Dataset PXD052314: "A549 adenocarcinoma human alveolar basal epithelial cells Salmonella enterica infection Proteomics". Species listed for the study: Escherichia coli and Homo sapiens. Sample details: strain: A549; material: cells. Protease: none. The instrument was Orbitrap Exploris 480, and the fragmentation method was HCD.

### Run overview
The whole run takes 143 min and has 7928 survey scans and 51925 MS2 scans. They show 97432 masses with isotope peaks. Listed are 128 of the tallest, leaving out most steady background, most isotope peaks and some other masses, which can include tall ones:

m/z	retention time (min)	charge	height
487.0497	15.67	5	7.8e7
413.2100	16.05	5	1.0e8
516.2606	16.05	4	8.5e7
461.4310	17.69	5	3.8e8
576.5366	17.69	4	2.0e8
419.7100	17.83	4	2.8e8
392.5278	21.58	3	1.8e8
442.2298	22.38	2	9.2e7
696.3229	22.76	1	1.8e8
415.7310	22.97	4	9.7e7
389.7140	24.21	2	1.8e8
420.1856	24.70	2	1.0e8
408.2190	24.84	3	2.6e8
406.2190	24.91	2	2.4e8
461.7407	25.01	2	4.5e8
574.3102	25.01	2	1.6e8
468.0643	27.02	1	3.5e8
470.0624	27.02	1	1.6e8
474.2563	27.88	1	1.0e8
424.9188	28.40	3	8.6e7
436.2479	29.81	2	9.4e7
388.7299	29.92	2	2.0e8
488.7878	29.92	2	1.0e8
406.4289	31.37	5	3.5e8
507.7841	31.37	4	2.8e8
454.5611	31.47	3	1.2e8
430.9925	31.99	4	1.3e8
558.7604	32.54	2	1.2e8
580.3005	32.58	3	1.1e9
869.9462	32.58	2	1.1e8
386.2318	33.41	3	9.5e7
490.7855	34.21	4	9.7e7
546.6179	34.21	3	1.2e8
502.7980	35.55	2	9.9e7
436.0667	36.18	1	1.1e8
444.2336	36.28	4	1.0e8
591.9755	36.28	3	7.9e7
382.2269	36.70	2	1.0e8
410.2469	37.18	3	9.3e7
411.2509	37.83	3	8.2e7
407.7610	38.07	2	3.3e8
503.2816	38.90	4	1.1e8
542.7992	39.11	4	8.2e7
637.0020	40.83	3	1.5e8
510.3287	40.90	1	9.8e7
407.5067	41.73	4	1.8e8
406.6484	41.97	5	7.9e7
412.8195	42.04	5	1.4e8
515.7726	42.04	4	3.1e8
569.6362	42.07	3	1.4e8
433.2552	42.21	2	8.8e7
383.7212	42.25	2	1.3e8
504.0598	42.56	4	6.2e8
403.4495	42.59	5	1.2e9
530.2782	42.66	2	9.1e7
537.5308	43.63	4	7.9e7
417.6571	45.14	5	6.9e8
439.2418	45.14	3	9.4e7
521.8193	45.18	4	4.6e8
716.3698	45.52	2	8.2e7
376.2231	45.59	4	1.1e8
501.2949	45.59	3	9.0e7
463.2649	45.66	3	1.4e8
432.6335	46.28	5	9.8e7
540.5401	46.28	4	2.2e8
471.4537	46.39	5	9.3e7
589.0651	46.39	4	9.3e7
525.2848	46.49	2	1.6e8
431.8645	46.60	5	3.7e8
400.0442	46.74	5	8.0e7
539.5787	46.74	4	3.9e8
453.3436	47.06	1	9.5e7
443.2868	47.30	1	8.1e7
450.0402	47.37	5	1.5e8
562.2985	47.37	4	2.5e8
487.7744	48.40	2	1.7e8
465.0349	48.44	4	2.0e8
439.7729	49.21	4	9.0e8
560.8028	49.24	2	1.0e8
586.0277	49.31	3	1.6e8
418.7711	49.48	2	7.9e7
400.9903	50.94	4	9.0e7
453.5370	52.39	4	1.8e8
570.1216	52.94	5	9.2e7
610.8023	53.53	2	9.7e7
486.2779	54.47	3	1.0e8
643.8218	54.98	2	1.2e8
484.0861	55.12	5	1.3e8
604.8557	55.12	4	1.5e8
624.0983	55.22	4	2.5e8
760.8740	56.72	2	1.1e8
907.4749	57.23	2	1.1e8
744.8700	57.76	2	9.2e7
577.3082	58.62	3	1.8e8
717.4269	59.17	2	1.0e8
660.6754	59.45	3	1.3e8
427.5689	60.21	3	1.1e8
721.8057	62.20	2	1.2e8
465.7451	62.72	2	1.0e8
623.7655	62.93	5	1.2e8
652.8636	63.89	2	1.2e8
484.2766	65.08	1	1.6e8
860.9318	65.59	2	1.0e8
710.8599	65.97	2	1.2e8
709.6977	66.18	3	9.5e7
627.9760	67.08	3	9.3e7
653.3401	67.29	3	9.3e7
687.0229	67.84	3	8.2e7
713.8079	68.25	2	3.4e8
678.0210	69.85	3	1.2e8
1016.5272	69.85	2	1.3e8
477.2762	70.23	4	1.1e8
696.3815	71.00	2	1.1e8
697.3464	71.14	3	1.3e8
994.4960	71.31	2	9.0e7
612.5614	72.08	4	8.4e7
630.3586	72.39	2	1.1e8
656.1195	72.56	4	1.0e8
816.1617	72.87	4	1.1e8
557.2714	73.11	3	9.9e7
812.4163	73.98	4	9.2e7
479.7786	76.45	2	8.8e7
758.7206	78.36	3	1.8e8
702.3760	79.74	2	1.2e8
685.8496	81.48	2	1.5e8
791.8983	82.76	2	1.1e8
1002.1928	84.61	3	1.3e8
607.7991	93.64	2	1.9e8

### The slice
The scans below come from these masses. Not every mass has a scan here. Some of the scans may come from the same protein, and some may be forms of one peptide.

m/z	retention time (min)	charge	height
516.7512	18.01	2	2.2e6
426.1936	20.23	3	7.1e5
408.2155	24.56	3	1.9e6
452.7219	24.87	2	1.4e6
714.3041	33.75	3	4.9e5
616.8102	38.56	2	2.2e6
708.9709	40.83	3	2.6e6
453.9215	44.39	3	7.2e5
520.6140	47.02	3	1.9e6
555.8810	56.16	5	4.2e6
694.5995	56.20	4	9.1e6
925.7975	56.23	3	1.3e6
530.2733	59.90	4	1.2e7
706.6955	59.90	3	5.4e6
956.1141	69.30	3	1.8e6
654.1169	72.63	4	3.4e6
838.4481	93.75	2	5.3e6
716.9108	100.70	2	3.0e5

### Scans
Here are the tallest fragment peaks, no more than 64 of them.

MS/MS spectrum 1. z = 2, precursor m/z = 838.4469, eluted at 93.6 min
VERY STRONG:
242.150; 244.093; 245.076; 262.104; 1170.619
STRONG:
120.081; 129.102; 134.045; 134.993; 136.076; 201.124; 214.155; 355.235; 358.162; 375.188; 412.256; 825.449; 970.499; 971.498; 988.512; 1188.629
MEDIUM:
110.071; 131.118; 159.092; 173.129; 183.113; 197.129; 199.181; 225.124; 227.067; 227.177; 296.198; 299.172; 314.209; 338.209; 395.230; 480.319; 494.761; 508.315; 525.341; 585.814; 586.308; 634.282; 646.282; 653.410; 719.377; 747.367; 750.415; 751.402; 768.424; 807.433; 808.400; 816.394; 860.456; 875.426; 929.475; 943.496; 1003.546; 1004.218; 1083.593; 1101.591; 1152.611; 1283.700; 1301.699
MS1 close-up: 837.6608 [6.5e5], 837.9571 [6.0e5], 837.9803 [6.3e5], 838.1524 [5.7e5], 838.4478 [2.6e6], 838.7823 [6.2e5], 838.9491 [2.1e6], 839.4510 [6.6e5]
Marked peaks:
134.045 → y1+ +D
262.104 → y2+ +Q
375.188 → y3+ +L
242.150 → b2+ +QL
355.235 → b3+ +I
412.256 → b4+ +G
525.341 → b5+ +I
768.424 → b7+ +QD
825.449 → b8+ +G
988.512 → b9+ +Y
1101.591 → b10+ +L
1188.629 → b11+ +S
244.093 → y2-H2O+
245.076 → y2-NH3+
358.162 → y3-NH3+
225.124 → b2-NH3+
338.209 → b3-NH3+
395.230 → b4-NH3+
508.315 → b5-NH3+
750.415 → b7-H2O+
751.402 → b7-NH3+
807.433 → b8-H2O+
970.499 → b9-H2O+
1083.593 → b10-H2O+
1170.619 → b11-H2O+
1283.700 → b12-H2O+
214.155 → a2+
173.129 → internal-LS-CO
183.113 → internal-LS-H2O
199.181 → internal-LI-CO
201.124 → internal-LS
227.177 → internal-LI
296.198 → internal-LSL-H2O
299.172 → internal-GIQ
314.209 → internal-LSL
136.076 → Imm-Y
Top hit: QLIGIQDGYLSLLQD
Estimated probability: 99%
Source protein: Eukaryotic translation initiation factor 5A-1 (EIF5A, P63241) (or a close relative)

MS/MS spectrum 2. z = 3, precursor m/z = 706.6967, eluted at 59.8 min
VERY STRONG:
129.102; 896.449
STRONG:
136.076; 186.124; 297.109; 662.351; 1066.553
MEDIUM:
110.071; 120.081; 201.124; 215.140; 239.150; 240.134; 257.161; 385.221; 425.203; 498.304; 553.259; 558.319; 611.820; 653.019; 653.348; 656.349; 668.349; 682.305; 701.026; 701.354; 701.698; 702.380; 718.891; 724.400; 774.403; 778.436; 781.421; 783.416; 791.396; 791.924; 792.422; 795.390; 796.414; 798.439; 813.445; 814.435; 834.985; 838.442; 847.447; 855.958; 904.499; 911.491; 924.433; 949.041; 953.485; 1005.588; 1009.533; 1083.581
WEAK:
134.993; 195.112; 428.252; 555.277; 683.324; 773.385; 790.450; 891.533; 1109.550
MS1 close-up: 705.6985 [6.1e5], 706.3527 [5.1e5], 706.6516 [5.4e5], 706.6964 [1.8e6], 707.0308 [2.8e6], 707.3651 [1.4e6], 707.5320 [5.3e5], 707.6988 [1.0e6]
Marked peaks:
297.109 → y2+ +YD
425.203 → y3+ +K
553.259 → y4+ +Q
682.305 → y5+ +E
795.390 → y6+ +I
924.433 → y7+ +E
1109.550 → y9+ +GK
555.277 → y9++
611.820 → y10++ +L
385.221 → b3+ +DLR
498.304 → b4+ +L
724.400 → b6+ +PE
781.421 → b7+ +G
896.449 → b8+ +D
1009.533 → b9+ +L
1066.553 → b10+ +G
662.351 → b12++ +KE
718.891 → b13++ +I
783.416 → b14++ +E
847.447 → b15++ +Q
911.491 → b16++ +K
653.348 → b12-H2O++
774.403 → b14-H2O++
838.442 → b15-H2O++
201.124 → a2+
701.026 → precursor-NH3+++
186.124 → internal-GK
257.161 → internal-QK
428.252 → internal-LGKE
136.076 → Imm-Y
Top hit: DLRLPEGDLGKEIEQKYD
Estimated probability: 99%
Source protein: Eukaryotic translation initiation factor 5A-1 (EIF5A, P63241) (or a close relative)

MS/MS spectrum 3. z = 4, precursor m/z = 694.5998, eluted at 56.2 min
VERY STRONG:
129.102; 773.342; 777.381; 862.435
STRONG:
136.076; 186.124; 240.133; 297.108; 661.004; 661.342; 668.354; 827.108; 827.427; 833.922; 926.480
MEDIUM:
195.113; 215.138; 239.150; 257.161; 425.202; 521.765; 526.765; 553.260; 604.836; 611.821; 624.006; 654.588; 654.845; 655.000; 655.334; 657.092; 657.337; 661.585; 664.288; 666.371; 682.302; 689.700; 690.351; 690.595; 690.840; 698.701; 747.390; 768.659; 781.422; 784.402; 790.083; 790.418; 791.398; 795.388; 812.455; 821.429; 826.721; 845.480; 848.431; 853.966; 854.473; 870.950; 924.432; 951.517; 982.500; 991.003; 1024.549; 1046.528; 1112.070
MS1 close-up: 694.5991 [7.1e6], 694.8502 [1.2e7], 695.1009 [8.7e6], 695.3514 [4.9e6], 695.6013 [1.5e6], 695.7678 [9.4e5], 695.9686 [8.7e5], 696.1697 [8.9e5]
Against scan 2, this peptide measures about 657.30 Da heavier. Recurring here: scan 2's y2+, y3+, y4+, y5+, y6+, y7+ and y10++. Moved by the same mass, divided by the ion's charge: that scan's b12++ to 991.003 (b18++ here), b14++ to 1112.070 (b20++ here).
Marked peaks:
297.108 → y2+ +YD
425.202 → y3+ +K
553.260 → y4+ +Q
682.302 → y5+ +E
795.388 → y6+ +I
924.432 → y7+ +E
526.765 → y8++ +K
611.821 → y10++ +LG
668.354 → y17+++
773.342 → b7+
521.765 → b9++ +LR
777.381 → b14++
833.922 → b15++ +L
862.435 → b16++ +G
926.480 → b17++ +K
991.003 → b18++ +E
661.004 → b18+++
698.701 → b19+++ +I
1112.070 → b20++ +E
784.402 → b21+++ +Q
664.288 → y5-H2O+
982.500 → b18-NH3++
690.351 → precursor-NH3++++
186.124 → internal-GK
257.161 → internal-QK
136.076 → Imm-Y
661.342 → b18+++ isotope
Top hit: SGEVREDLRLPEGDLGKEIEQKYD
Estimated probability: 90%
Source protein: Eukaryotic translation initiation factor 5A-1 (EIF5A, P63241)

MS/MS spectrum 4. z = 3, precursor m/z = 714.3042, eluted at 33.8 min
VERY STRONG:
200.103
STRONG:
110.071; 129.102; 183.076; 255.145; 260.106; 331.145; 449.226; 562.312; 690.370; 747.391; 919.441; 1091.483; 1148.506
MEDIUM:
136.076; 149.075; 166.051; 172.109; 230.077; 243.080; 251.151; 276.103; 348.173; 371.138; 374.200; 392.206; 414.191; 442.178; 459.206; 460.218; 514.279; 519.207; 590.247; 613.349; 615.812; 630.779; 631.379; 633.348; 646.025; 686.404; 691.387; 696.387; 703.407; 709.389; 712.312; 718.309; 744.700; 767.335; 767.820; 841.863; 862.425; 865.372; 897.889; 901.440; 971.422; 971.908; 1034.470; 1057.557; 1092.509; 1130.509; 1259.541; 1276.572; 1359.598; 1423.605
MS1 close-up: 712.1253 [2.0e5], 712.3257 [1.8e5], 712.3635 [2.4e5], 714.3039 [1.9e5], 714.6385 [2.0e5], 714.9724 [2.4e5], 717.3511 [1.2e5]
Marked peaks:
255.145 → y2+ +HV
392.206 → y3+ +H
449.226 → y4+ +G
562.312 → y5+ +L
633.348 → y6+ +A
690.370 → y7+ +G
747.391 → y8+ +G
374.200 → y8++
862.425 → y9+ +D
919.441 → y10+ +G
460.218 → y10++
1034.470 → y11+ +D
1091.483 → y12+ +G
1148.506 → y13+ +G
1276.572 → y14+ +Q
1423.605 → y15+ +M(+15.99)
712.312 → y15++
841.863 → y17++ +MQ
200.103 → b2+ +AQ
331.145 → b3+ +M
459.206 → b4+ +Q
590.247 → b5+ +M
718.309 → b6+ +Q
901.440 → y10-H2O+
1130.509 → y13-H2O+
1259.541 → y14-NH3+
767.335 → y16-H2O++
767.820 → y16-NH3++
183.076 → b2-NH3+
442.178 → b4-NH3+
172.109 → a2+
230.077 → internal-GGD
260.106 → internal-QM
276.103 → internal-QM(+15.99)
519.207 → internal-QMQM
110.071 → Imm-H
Top hit: AQMQMQM(+15.99)QGGDGDGGALGHHV
Estimated probability: 99%
Source protein: Septin-2 (SEPTIN2, Q15019)

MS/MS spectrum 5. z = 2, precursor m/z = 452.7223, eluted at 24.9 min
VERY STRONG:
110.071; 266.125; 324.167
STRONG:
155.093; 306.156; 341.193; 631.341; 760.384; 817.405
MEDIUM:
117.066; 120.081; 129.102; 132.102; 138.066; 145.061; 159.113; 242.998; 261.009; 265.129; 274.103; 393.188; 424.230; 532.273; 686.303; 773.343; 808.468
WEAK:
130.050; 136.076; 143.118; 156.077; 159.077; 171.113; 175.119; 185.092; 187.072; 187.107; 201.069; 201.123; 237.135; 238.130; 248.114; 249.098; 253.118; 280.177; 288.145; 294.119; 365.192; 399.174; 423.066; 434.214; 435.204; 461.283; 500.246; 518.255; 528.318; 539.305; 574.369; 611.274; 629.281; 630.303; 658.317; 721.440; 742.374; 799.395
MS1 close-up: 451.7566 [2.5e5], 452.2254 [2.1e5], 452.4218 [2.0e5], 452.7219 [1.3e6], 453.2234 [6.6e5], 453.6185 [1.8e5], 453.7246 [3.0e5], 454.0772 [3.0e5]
Marked peaks:
132.102 → y1+ +L
532.273 → y4+ +RED
631.341 → y5+ +V
760.384 → y6+ +E
817.405 → y7+ +G
145.061 → b2+ +SG
274.103 → b3+ +E
658.317 → b6+ +VRE
773.343 → b7+ +D
742.374 → y6-H2O+
799.395 → y7-H2O+
117.066 → a2+
Top hit: SGEVREDL
Estimated probability: 99%
Source protein: Eukaryotic translation initiation factor 5A-1 (EIF5A, P63241)

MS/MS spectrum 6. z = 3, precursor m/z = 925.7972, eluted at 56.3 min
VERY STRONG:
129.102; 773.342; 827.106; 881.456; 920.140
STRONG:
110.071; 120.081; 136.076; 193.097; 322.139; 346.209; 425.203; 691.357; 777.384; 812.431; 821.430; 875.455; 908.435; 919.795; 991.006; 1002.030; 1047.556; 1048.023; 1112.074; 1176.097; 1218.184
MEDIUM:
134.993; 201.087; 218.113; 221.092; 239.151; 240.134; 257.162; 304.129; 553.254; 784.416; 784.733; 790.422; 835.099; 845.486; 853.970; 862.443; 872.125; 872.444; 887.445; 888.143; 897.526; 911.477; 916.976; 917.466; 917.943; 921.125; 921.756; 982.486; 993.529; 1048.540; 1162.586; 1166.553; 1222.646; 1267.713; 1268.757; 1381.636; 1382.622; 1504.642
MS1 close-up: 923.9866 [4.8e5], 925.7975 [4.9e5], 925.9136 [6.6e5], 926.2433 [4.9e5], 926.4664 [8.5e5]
Same neutral mass as scan 3, at another charge and at about the same time. Recurring here: scan 3's b7+, b14++, b16++, b18++, b20++, y3+ and y4+.
Marked peaks:
425.203 → y3+ +KYD
553.254 → y4+ +Q
1222.646 → y10+
1002.030 → y17++
773.342 → b7+
691.357 → b12++
777.384 → b14++ +GD
862.443 → b16++ +LG
991.006 → b18++ +KE
1047.556 → b19++ +I
1112.074 → b20++ +E
1176.097 → b21++ +Q
993.529 → y17-NH3++
917.466 → b17-H2O++
982.486 → b18-NH3++
919.795 → precursor-H2O+++
920.140 → precursor-NH3+++
136.076 → Imm-Y
Top hit: SGEVREDLRLPEGDLGKEIEQKYD
Estimated probability: 90%
Source protein: Eukaryotic translation initiation factor 5A-1 (EIF5A, P63241)

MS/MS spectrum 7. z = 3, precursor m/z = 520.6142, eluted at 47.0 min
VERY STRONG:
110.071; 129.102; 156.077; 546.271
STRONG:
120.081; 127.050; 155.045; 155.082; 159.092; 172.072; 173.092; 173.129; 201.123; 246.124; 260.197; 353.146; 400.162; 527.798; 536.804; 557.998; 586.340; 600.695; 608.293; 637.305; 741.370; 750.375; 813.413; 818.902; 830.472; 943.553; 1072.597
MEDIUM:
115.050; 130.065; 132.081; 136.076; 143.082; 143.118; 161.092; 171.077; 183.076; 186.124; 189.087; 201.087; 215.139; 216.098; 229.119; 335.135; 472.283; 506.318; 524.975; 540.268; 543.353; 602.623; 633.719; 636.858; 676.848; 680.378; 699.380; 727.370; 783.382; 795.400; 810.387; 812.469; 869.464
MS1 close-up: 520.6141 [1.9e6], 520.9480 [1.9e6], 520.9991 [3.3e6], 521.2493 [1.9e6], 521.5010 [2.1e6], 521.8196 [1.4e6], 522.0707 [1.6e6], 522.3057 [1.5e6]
Marked peaks:
260.197 → y2+ +KL
830.472 → y7+
943.553 → y8+ +I
472.283 → y8++
1072.597 → y9+ +E
536.804 → y9++
586.340 → y10++ +V
636.858 → y11++ +T
680.378 → y12++ +S
201.087 → b2+ +EA
812.469 → y7-H2O+
527.798 → y9-H2O++
183.076 → b2-H2O+
173.092 → a2+
Top hit: EASTVEIEERGVKL
Estimated probability: 99%
Source protein: Septin-2 (SEPTIN2, Q15019)

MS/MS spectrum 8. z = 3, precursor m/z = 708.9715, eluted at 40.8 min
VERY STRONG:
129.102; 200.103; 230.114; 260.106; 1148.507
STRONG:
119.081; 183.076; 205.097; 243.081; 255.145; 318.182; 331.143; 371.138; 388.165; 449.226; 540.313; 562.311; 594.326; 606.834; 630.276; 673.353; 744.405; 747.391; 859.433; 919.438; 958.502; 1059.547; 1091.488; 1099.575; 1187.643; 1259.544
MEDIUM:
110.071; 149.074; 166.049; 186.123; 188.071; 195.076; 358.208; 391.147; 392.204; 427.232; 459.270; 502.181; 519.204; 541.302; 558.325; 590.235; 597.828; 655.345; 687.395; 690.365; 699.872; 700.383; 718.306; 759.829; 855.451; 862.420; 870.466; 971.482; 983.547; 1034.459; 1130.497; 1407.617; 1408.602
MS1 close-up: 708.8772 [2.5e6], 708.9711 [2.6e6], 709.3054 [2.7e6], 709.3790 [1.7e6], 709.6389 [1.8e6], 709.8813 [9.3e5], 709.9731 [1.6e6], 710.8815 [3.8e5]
Relative to scan 4, this peptide measures about 16.00 Da lighter. Shared peaks include that scan's y5+, y7+, y8+, y9+, y10+, y11+, y12+ and y13+. Shifted by that mass: that scan's y15+ to 1407.617.
Marked peaks:
255.145 → y2+ +HV
392.204 → y3+ +H
449.226 → y4+ +G
562.311 → y5+ +L
690.365 → y7+ +GA
747.391 → y8+ +G
862.420 → y9+ +D
919.438 → y10+ +G
1034.459 → y11+ +D
1091.488 → y12+ +G
1148.507 → y13+ +G
1407.617 → y15+ +MQ
200.103 → b2+ +AQ
331.143 → b3+ +M
590.235 → b5+ +QM
718.306 → b6+ +Q
1130.497 → y13-H2O+
1259.544 → y14-NH3+
630.276 → y14-NH3++
759.829 → y16-NH3++
183.076 → b2-NH3+
388.165 → internal-QMQ
391.147 → internal-MQM
519.204 → internal-QMQM
110.071 → Imm-H
Top hit: AQMQMQMQGGDGDGGALGHHV
Estimated probability: 99%
Source protein: Septin-2 (SEPTIN2, Q15019)
Another precursor seems to contribute: TQKTVDGPSGKLW, charge 2, m/z 708.88; its peaks: y1+ 205.097, b2+ 230.114, y2+ 318.182, b3+ 358.208, b5+ 558.325, b6+ 673.353, y7+ 744.405, y8+ 859.433, y9+ 958.502, b10+ 971.482, y10+ 1059.547, b11+ 1099.575, y11+ 1187.643

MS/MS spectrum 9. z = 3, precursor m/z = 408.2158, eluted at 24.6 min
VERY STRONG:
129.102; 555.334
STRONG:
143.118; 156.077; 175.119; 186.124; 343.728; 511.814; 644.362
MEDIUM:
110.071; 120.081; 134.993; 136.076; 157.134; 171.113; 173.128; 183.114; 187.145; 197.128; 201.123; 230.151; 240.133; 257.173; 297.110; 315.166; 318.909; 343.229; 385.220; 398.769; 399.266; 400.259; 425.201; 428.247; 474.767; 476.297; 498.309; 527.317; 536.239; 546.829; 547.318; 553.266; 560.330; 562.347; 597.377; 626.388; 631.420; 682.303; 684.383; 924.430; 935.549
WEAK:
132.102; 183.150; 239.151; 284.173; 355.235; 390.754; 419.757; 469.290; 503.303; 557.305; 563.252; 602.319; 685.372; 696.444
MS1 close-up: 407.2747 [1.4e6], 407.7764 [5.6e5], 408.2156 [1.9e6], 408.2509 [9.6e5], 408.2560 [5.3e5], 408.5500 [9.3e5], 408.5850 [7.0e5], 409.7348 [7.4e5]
Compared with scan 2, the neutral mass is about 895.44 Da lighter. Recurring here: scan 2's y2+, y3+, y4+, y5+ and y7+. Moved by the same mass: scan 2's b10+ to 171.113 (b2+ here).
Marked peaks:
297.110 → y2+ +YD
425.201 → y3+ +K
553.266 → y4+ +Q
682.303 → y5+ +E
924.430 → y7+ +EI
171.113 → b2+ +LG
428.247 → b4+ +KE
536.239 → y4-NH3+
143.118 → a2+
136.076 → Imm-Y
Top hit: LGKEIEQKYD
Estimated probability: 90%
Source protein: Eukaryotic translation initiation factor 5A-1 (EIF5A, P63241) (or a close relative)
Another precursor seems to contribute: VAEKVVVITKH, charge 3, m/z 408.26; its peaks: y1+ 156.077, y2+ 284.173, y3+ 385.220, b5+ 527.317, b6+ 626.388, y6+ 696.444

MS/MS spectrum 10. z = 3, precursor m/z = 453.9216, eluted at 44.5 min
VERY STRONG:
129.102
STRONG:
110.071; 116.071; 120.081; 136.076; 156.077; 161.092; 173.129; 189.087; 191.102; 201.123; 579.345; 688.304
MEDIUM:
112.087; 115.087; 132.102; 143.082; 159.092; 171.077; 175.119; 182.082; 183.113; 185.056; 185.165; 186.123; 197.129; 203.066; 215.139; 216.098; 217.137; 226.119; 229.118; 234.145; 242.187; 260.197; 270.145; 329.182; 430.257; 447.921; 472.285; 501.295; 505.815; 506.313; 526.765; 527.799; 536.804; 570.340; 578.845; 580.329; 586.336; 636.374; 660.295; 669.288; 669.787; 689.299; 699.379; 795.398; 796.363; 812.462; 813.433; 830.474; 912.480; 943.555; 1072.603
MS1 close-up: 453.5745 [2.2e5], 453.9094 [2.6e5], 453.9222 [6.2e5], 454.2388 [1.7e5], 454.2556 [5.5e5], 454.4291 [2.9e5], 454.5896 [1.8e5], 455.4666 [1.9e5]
Against scan 7, this peptide measures about 200.08 Da lighter. Shared peaks include that scan's y2+, y7+, y8+, y8++, y9+, y9++ and y10++.
Marked peaks:
132.102 → y1+ +L
260.197 → y2+ +K
830.474 → y7+
943.555 → y8+ +I
472.285 → y8++
1072.603 → y9+ +E
536.804 → y9++
586.336 → y10++ +V
189.087 → b2+ +ST
242.187 → y2-H2O+
812.462 → y7-H2O+
527.799 → y9-H2O++
171.077 → b2-H2O+
270.145 → b3-H2O+
161.092 → a2+
447.921 → precursor-H2O+++
112.087 → Imm-R-NH3
Top hit: STVEIEERGVKL
Estimated probability: 99%
Source protein: Septin-2 (SEPTIN2, Q15019)

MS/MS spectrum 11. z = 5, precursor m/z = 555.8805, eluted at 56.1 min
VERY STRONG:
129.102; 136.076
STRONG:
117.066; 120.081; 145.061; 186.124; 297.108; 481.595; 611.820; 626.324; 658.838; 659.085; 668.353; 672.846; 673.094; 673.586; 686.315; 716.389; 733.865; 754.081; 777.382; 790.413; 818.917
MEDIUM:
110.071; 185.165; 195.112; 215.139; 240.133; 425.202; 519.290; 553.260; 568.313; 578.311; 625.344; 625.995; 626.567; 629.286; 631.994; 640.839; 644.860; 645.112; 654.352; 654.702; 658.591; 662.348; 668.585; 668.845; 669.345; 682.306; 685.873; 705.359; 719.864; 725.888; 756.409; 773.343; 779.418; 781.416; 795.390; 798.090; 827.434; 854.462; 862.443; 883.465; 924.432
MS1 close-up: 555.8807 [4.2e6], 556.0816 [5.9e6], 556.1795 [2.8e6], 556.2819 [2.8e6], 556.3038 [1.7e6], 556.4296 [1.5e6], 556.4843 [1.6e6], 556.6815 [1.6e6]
Same neutral mass as scan 6, in a different charge state and at about the same time. Recurring here: scan 6's b7+, b14++, b16++, y3+ and y4+.
Marked peaks:
297.108 → y2+ +YD
425.202 → y3+ +K
553.260 → y4+ +Q
682.306 → y5+ +E
795.390 → y6+ +I
924.432 → y7+ +E
611.820 → y10++ +LGK
668.353 → y17+++
145.061 → b2+ +SG
773.343 → b7+
578.311 → b10++ +LRL
719.864 → b13++ +PEG
777.382 → b14++ +D
862.443 → b16++ +LG
117.066 → a2+
136.076 → Imm-Y
Top hit: SGEVREDLRLPEGDLGKEIEQKYD
Estimated probability: 99%
Source protein: Eukaryotic translation initiation factor 5A-1 (EIF5A, P63241)

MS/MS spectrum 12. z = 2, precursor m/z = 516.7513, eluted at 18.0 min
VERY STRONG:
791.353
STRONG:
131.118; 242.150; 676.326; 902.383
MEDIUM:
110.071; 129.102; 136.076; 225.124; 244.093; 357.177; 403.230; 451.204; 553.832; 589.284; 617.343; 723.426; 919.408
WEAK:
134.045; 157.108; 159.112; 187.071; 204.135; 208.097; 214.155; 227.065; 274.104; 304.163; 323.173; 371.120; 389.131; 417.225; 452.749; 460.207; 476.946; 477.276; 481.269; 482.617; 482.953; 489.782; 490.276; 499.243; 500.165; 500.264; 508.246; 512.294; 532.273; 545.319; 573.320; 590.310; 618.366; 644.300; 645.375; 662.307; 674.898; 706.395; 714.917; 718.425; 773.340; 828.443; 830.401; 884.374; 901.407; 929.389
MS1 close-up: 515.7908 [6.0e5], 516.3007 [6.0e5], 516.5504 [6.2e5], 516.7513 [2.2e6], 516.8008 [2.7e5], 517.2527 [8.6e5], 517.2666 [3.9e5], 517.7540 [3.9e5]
Marked peaks:
304.163 → y2+ +RE
403.230 → y3+ +V
532.273 → y4+ +E
676.326 → y6+ +SG
791.353 → y7+ +D
919.408 → y8+ +Q
460.207 → y8++
242.150 → b2+ +LQ
357.177 → b3+ +D
773.340 → y7-H2O+
901.407 → y8-H2O+
902.383 → y8-NH3+
451.204 → y8-H2O++
225.124 → b2-NH3+
214.155 → a2+
187.071 → internal-GE
244.093 → internal-QD
274.104 → internal-SGE
389.131 → internal-DSGE
Top hit: LQDSGEVRE
Estimated probability: 99%
Source protein: Eukaryotic translation initiation factor 5A-1 (EIF5A, P63241)

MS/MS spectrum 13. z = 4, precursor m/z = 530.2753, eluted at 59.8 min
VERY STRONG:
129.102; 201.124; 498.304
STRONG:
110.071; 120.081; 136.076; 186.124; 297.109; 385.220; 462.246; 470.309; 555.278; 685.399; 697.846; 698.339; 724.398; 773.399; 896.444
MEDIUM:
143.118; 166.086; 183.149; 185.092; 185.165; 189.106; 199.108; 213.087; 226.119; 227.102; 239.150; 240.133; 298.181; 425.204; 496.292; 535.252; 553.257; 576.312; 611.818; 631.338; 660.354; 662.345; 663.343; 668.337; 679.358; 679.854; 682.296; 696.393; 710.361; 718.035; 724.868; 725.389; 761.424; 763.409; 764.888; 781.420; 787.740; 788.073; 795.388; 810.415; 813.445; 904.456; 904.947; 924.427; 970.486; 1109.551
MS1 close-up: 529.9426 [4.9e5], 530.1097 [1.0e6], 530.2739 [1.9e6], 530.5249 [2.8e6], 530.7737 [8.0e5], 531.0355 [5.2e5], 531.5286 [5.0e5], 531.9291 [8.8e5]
Same neutral mass as scan 2, at another charge and at about the same time. Shared peaks include scan 2's y3+, y4+, y5+, y6+, y7+, y9+, y9++ and y10++.
Marked peaks:
297.109 → y2+ +YD
425.204 → y3+ +K
553.257 → y4+ +Q
682.296 → y5+ +E
795.388 → y6+ +I
924.427 → y7+ +E
1109.551 → y9+ +GK
555.278 → y9++
611.818 → y10++ +L
697.846 → y12++ +GD
385.220 → b3+ +DLR
498.304 → b4+ +L
298.181 → b5++ +P
724.398 → b6+ +E
781.420 → b7+ +G
896.444 → b8+ +D
662.345 → b12++
535.252 → y4-H2O+
763.409 → b7-H2O+
201.124 → a2+
470.309 → a4+
186.124 → internal-GK
199.108 → internal-PE-CO
227.102 → internal-PE
136.076 → Imm-Y
Top hit: DLRLPEGDLGKEIEQKYD
Estimated probability: 99%
Source protein: Eukaryotic translation initiation factor 5A-1 (EIF5A, P63241) (or a close relative)

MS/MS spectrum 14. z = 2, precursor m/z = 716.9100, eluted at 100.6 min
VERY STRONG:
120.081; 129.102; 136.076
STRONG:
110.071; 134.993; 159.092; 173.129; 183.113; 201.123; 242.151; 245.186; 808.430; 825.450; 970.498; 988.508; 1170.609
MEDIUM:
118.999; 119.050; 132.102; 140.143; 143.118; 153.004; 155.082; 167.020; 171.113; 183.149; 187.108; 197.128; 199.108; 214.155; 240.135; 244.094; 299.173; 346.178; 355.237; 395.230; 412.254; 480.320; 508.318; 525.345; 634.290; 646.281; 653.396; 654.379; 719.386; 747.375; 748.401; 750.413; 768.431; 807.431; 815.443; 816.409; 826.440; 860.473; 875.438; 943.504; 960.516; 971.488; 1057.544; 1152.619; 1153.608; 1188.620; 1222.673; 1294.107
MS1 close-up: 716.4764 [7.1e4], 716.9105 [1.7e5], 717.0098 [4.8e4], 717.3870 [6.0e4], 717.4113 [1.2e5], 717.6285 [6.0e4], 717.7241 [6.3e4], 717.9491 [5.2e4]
Against scan 1, the neutral mass is about 243.07 Da lighter. Recurring here: scan 1's b2+, b3+, b4+, b5+, b7+, b8+, b9+ and b11+.
Marked peaks:
132.102 → y1+ +L
245.186 → y2+ +L
242.151 → b2+ +QL
355.237 → b3+ +I
412.254 → b4+ +G
525.345 → b5+ +I
653.396 → b6+ +Q
768.431 → b7+ +D
825.450 → b8+ +G
988.508 → b9+ +Y
1188.620 → b11+ +LS
395.230 → b4-NH3+
508.318 → b5-NH3+
750.413 → b7-H2O+
807.431 → b8-H2O+
808.430 → b8-NH3+
970.498 → b9-H2O+
971.488 → b9-NH3+
1170.609 → b11-H2O+
214.155 → a2+
960.516 → a9+
299.173 → internal-GIQ
136.076 → Imm-Y
Top hit: QLIGIQDGYLSLL
Estimated probability: 90%
Source protein: Eukaryotic translation initiation factor 5A-1 (EIF5A, P63241) (or a close relative)

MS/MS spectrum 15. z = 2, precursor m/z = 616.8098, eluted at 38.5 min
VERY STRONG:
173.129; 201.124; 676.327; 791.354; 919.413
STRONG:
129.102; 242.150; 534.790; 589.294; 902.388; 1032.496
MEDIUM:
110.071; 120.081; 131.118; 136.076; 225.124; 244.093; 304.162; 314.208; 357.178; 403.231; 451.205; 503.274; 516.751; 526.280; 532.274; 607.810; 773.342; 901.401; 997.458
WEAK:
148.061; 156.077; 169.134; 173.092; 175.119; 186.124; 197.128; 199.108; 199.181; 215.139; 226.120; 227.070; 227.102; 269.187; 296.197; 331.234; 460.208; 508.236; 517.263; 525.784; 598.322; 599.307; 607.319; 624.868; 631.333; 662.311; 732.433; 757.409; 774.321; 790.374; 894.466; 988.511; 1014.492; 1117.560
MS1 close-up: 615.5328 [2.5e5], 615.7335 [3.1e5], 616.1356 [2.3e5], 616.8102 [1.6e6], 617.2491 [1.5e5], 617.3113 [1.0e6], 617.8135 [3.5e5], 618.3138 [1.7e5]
Relative to scan 12, the neutral mass is about 200.12 Da heavier. Shared peaks include that scan's y2+, y3+, y4+, y6+, y7+, y8+ and y8++.
Marked peaks:
148.061 → y1+ +E
304.162 → y2+ +R
403.231 → y3+ +V
532.274 → y4+ +E
589.294 → y5+ +G
676.327 → y6+ +S
791.354 → y7+ +D
919.413 → y8+ +Q
460.208 → y8++
1032.496 → y9+ +L
516.751 → y9++
201.124 → b2+ +SL
314.208 → b3+ +L
773.342 → y7-H2O+
774.321 → y7-NH3+
901.401 → y8-H2O+
902.388 → y8-NH3+
451.205 → y8-H2O++
1014.492 → y9-H2O+
508.236 → y9-NH3++
296.197 → b3-H2O+
173.129 → a2+
607.810 → precursor-H2O++
242.150 → internal-LQ
244.093 → internal-QD
357.178 → internal-LQD
Top hit: SLLQDSGEVRE
Estimated probability: 99%
Source protein: Eukaryotic translation initiation factor 5A-1 (EIF5A, P63241)

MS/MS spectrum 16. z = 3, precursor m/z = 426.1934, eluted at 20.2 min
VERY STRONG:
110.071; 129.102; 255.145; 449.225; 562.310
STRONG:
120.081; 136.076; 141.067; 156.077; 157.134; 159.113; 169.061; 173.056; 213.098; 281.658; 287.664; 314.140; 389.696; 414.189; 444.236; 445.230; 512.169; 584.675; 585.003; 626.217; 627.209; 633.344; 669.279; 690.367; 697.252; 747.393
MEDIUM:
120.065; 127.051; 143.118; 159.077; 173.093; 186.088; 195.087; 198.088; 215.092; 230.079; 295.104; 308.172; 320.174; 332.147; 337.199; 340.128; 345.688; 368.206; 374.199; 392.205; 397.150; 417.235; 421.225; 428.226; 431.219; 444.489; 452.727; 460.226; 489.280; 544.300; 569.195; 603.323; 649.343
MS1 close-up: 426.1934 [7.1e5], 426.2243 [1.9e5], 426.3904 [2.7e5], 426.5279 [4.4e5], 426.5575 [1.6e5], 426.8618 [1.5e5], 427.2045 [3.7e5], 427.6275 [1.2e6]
Against scan 8, this peptide measures about 848.33 Da lighter. Recurring here: scan 8's y2+, y3+, y4+, y5+, y7+ and y8+.
Marked peaks:
255.145 → y2+ +HV
392.205 → y3+ +H
449.225 → y4+ +G
562.310 → y5+ +L
281.658 → y5++
633.344 → y6+ +A
690.367 → y7+ +G
345.688 → y7++
747.393 → y8+ +G
374.199 → y8++
460.226 → y10++ +GD
186.088 → b2+ +QG
169.061 → b2-NH3+
340.128 → b4-H2O+
397.150 → b5-H2O+
512.169 → b6-H2O+
569.195 → b7-H2O+
626.217 → b8-H2O+
627.209 → b8-NH3+
697.252 → b9-H2O+
173.056 → internal-GD
195.087 → internal-GH
230.079 → internal-GGD
308.172 → internal-LGH
332.147 → internal-GHH
445.230 → internal-LGHH
110.071 → Imm-H
Top hit: QGGDGDGGALGHHV
Estimated probability: 99%
Source protein: Septin-2 (SEPTIN2, Q15019)

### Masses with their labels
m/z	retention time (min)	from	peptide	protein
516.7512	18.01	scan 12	LQDSGEVRE	EIF5A
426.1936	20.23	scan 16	QGGDGDGGALGHHV	SEPTIN2
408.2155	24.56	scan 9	LGKEIEQKYD	EIF5A (or a close relative)
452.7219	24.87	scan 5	SGEVREDL	EIF5A
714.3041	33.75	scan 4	AQMQMQM(+15.99)QGGDGDGGALGHHV	SEPTIN2
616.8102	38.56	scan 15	SLLQDSGEVRE	EIF5A
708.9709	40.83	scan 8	AQMQMQMQGGDGDGGALGHHV	SEPTIN2
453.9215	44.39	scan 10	STVEIEERGVKL	SEPTIN2
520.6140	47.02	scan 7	EASTVEIEERGVKL	SEPTIN2
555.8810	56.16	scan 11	SGEVREDLRLPEGDLGKEIEQKYD	EIF5A
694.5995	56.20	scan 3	SGEVREDLRLPEGDLGKEIEQKYD	EIF5A
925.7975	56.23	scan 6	SGEVREDLRLPEGDLGKEIEQKYD	EIF5A
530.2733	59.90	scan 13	DLRLPEGDLGKEIEQKYD	EIF5A (or a close relative)
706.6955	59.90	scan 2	DLRLPEGDLGKEIEQKYD	EIF5A (or a close relative)
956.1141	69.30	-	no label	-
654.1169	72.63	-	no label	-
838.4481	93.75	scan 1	QLIGIQDGYLSLLQD	EIF5A (or a close relative)
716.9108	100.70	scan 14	QLIGIQDGYLSLL	EIF5A (or a close relative)

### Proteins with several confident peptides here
- Scans 1, 2, 3, 5, 6, 9, 11, 12, 13, 14 and 15: 8 peptides of Eukaryotic translation initiation factor 5A-1 (EIF5A, P63241). These scans cover residues 90-128 of its 154 residues. 4 of the peptides could also come from a close relative.
- Scans 4, 7, 8, 10 and 16: 4 peptides of Septin-2 (SEPTIN2, Q15019). These scans cover residues 82-95 and 341-361 of its 361 residues.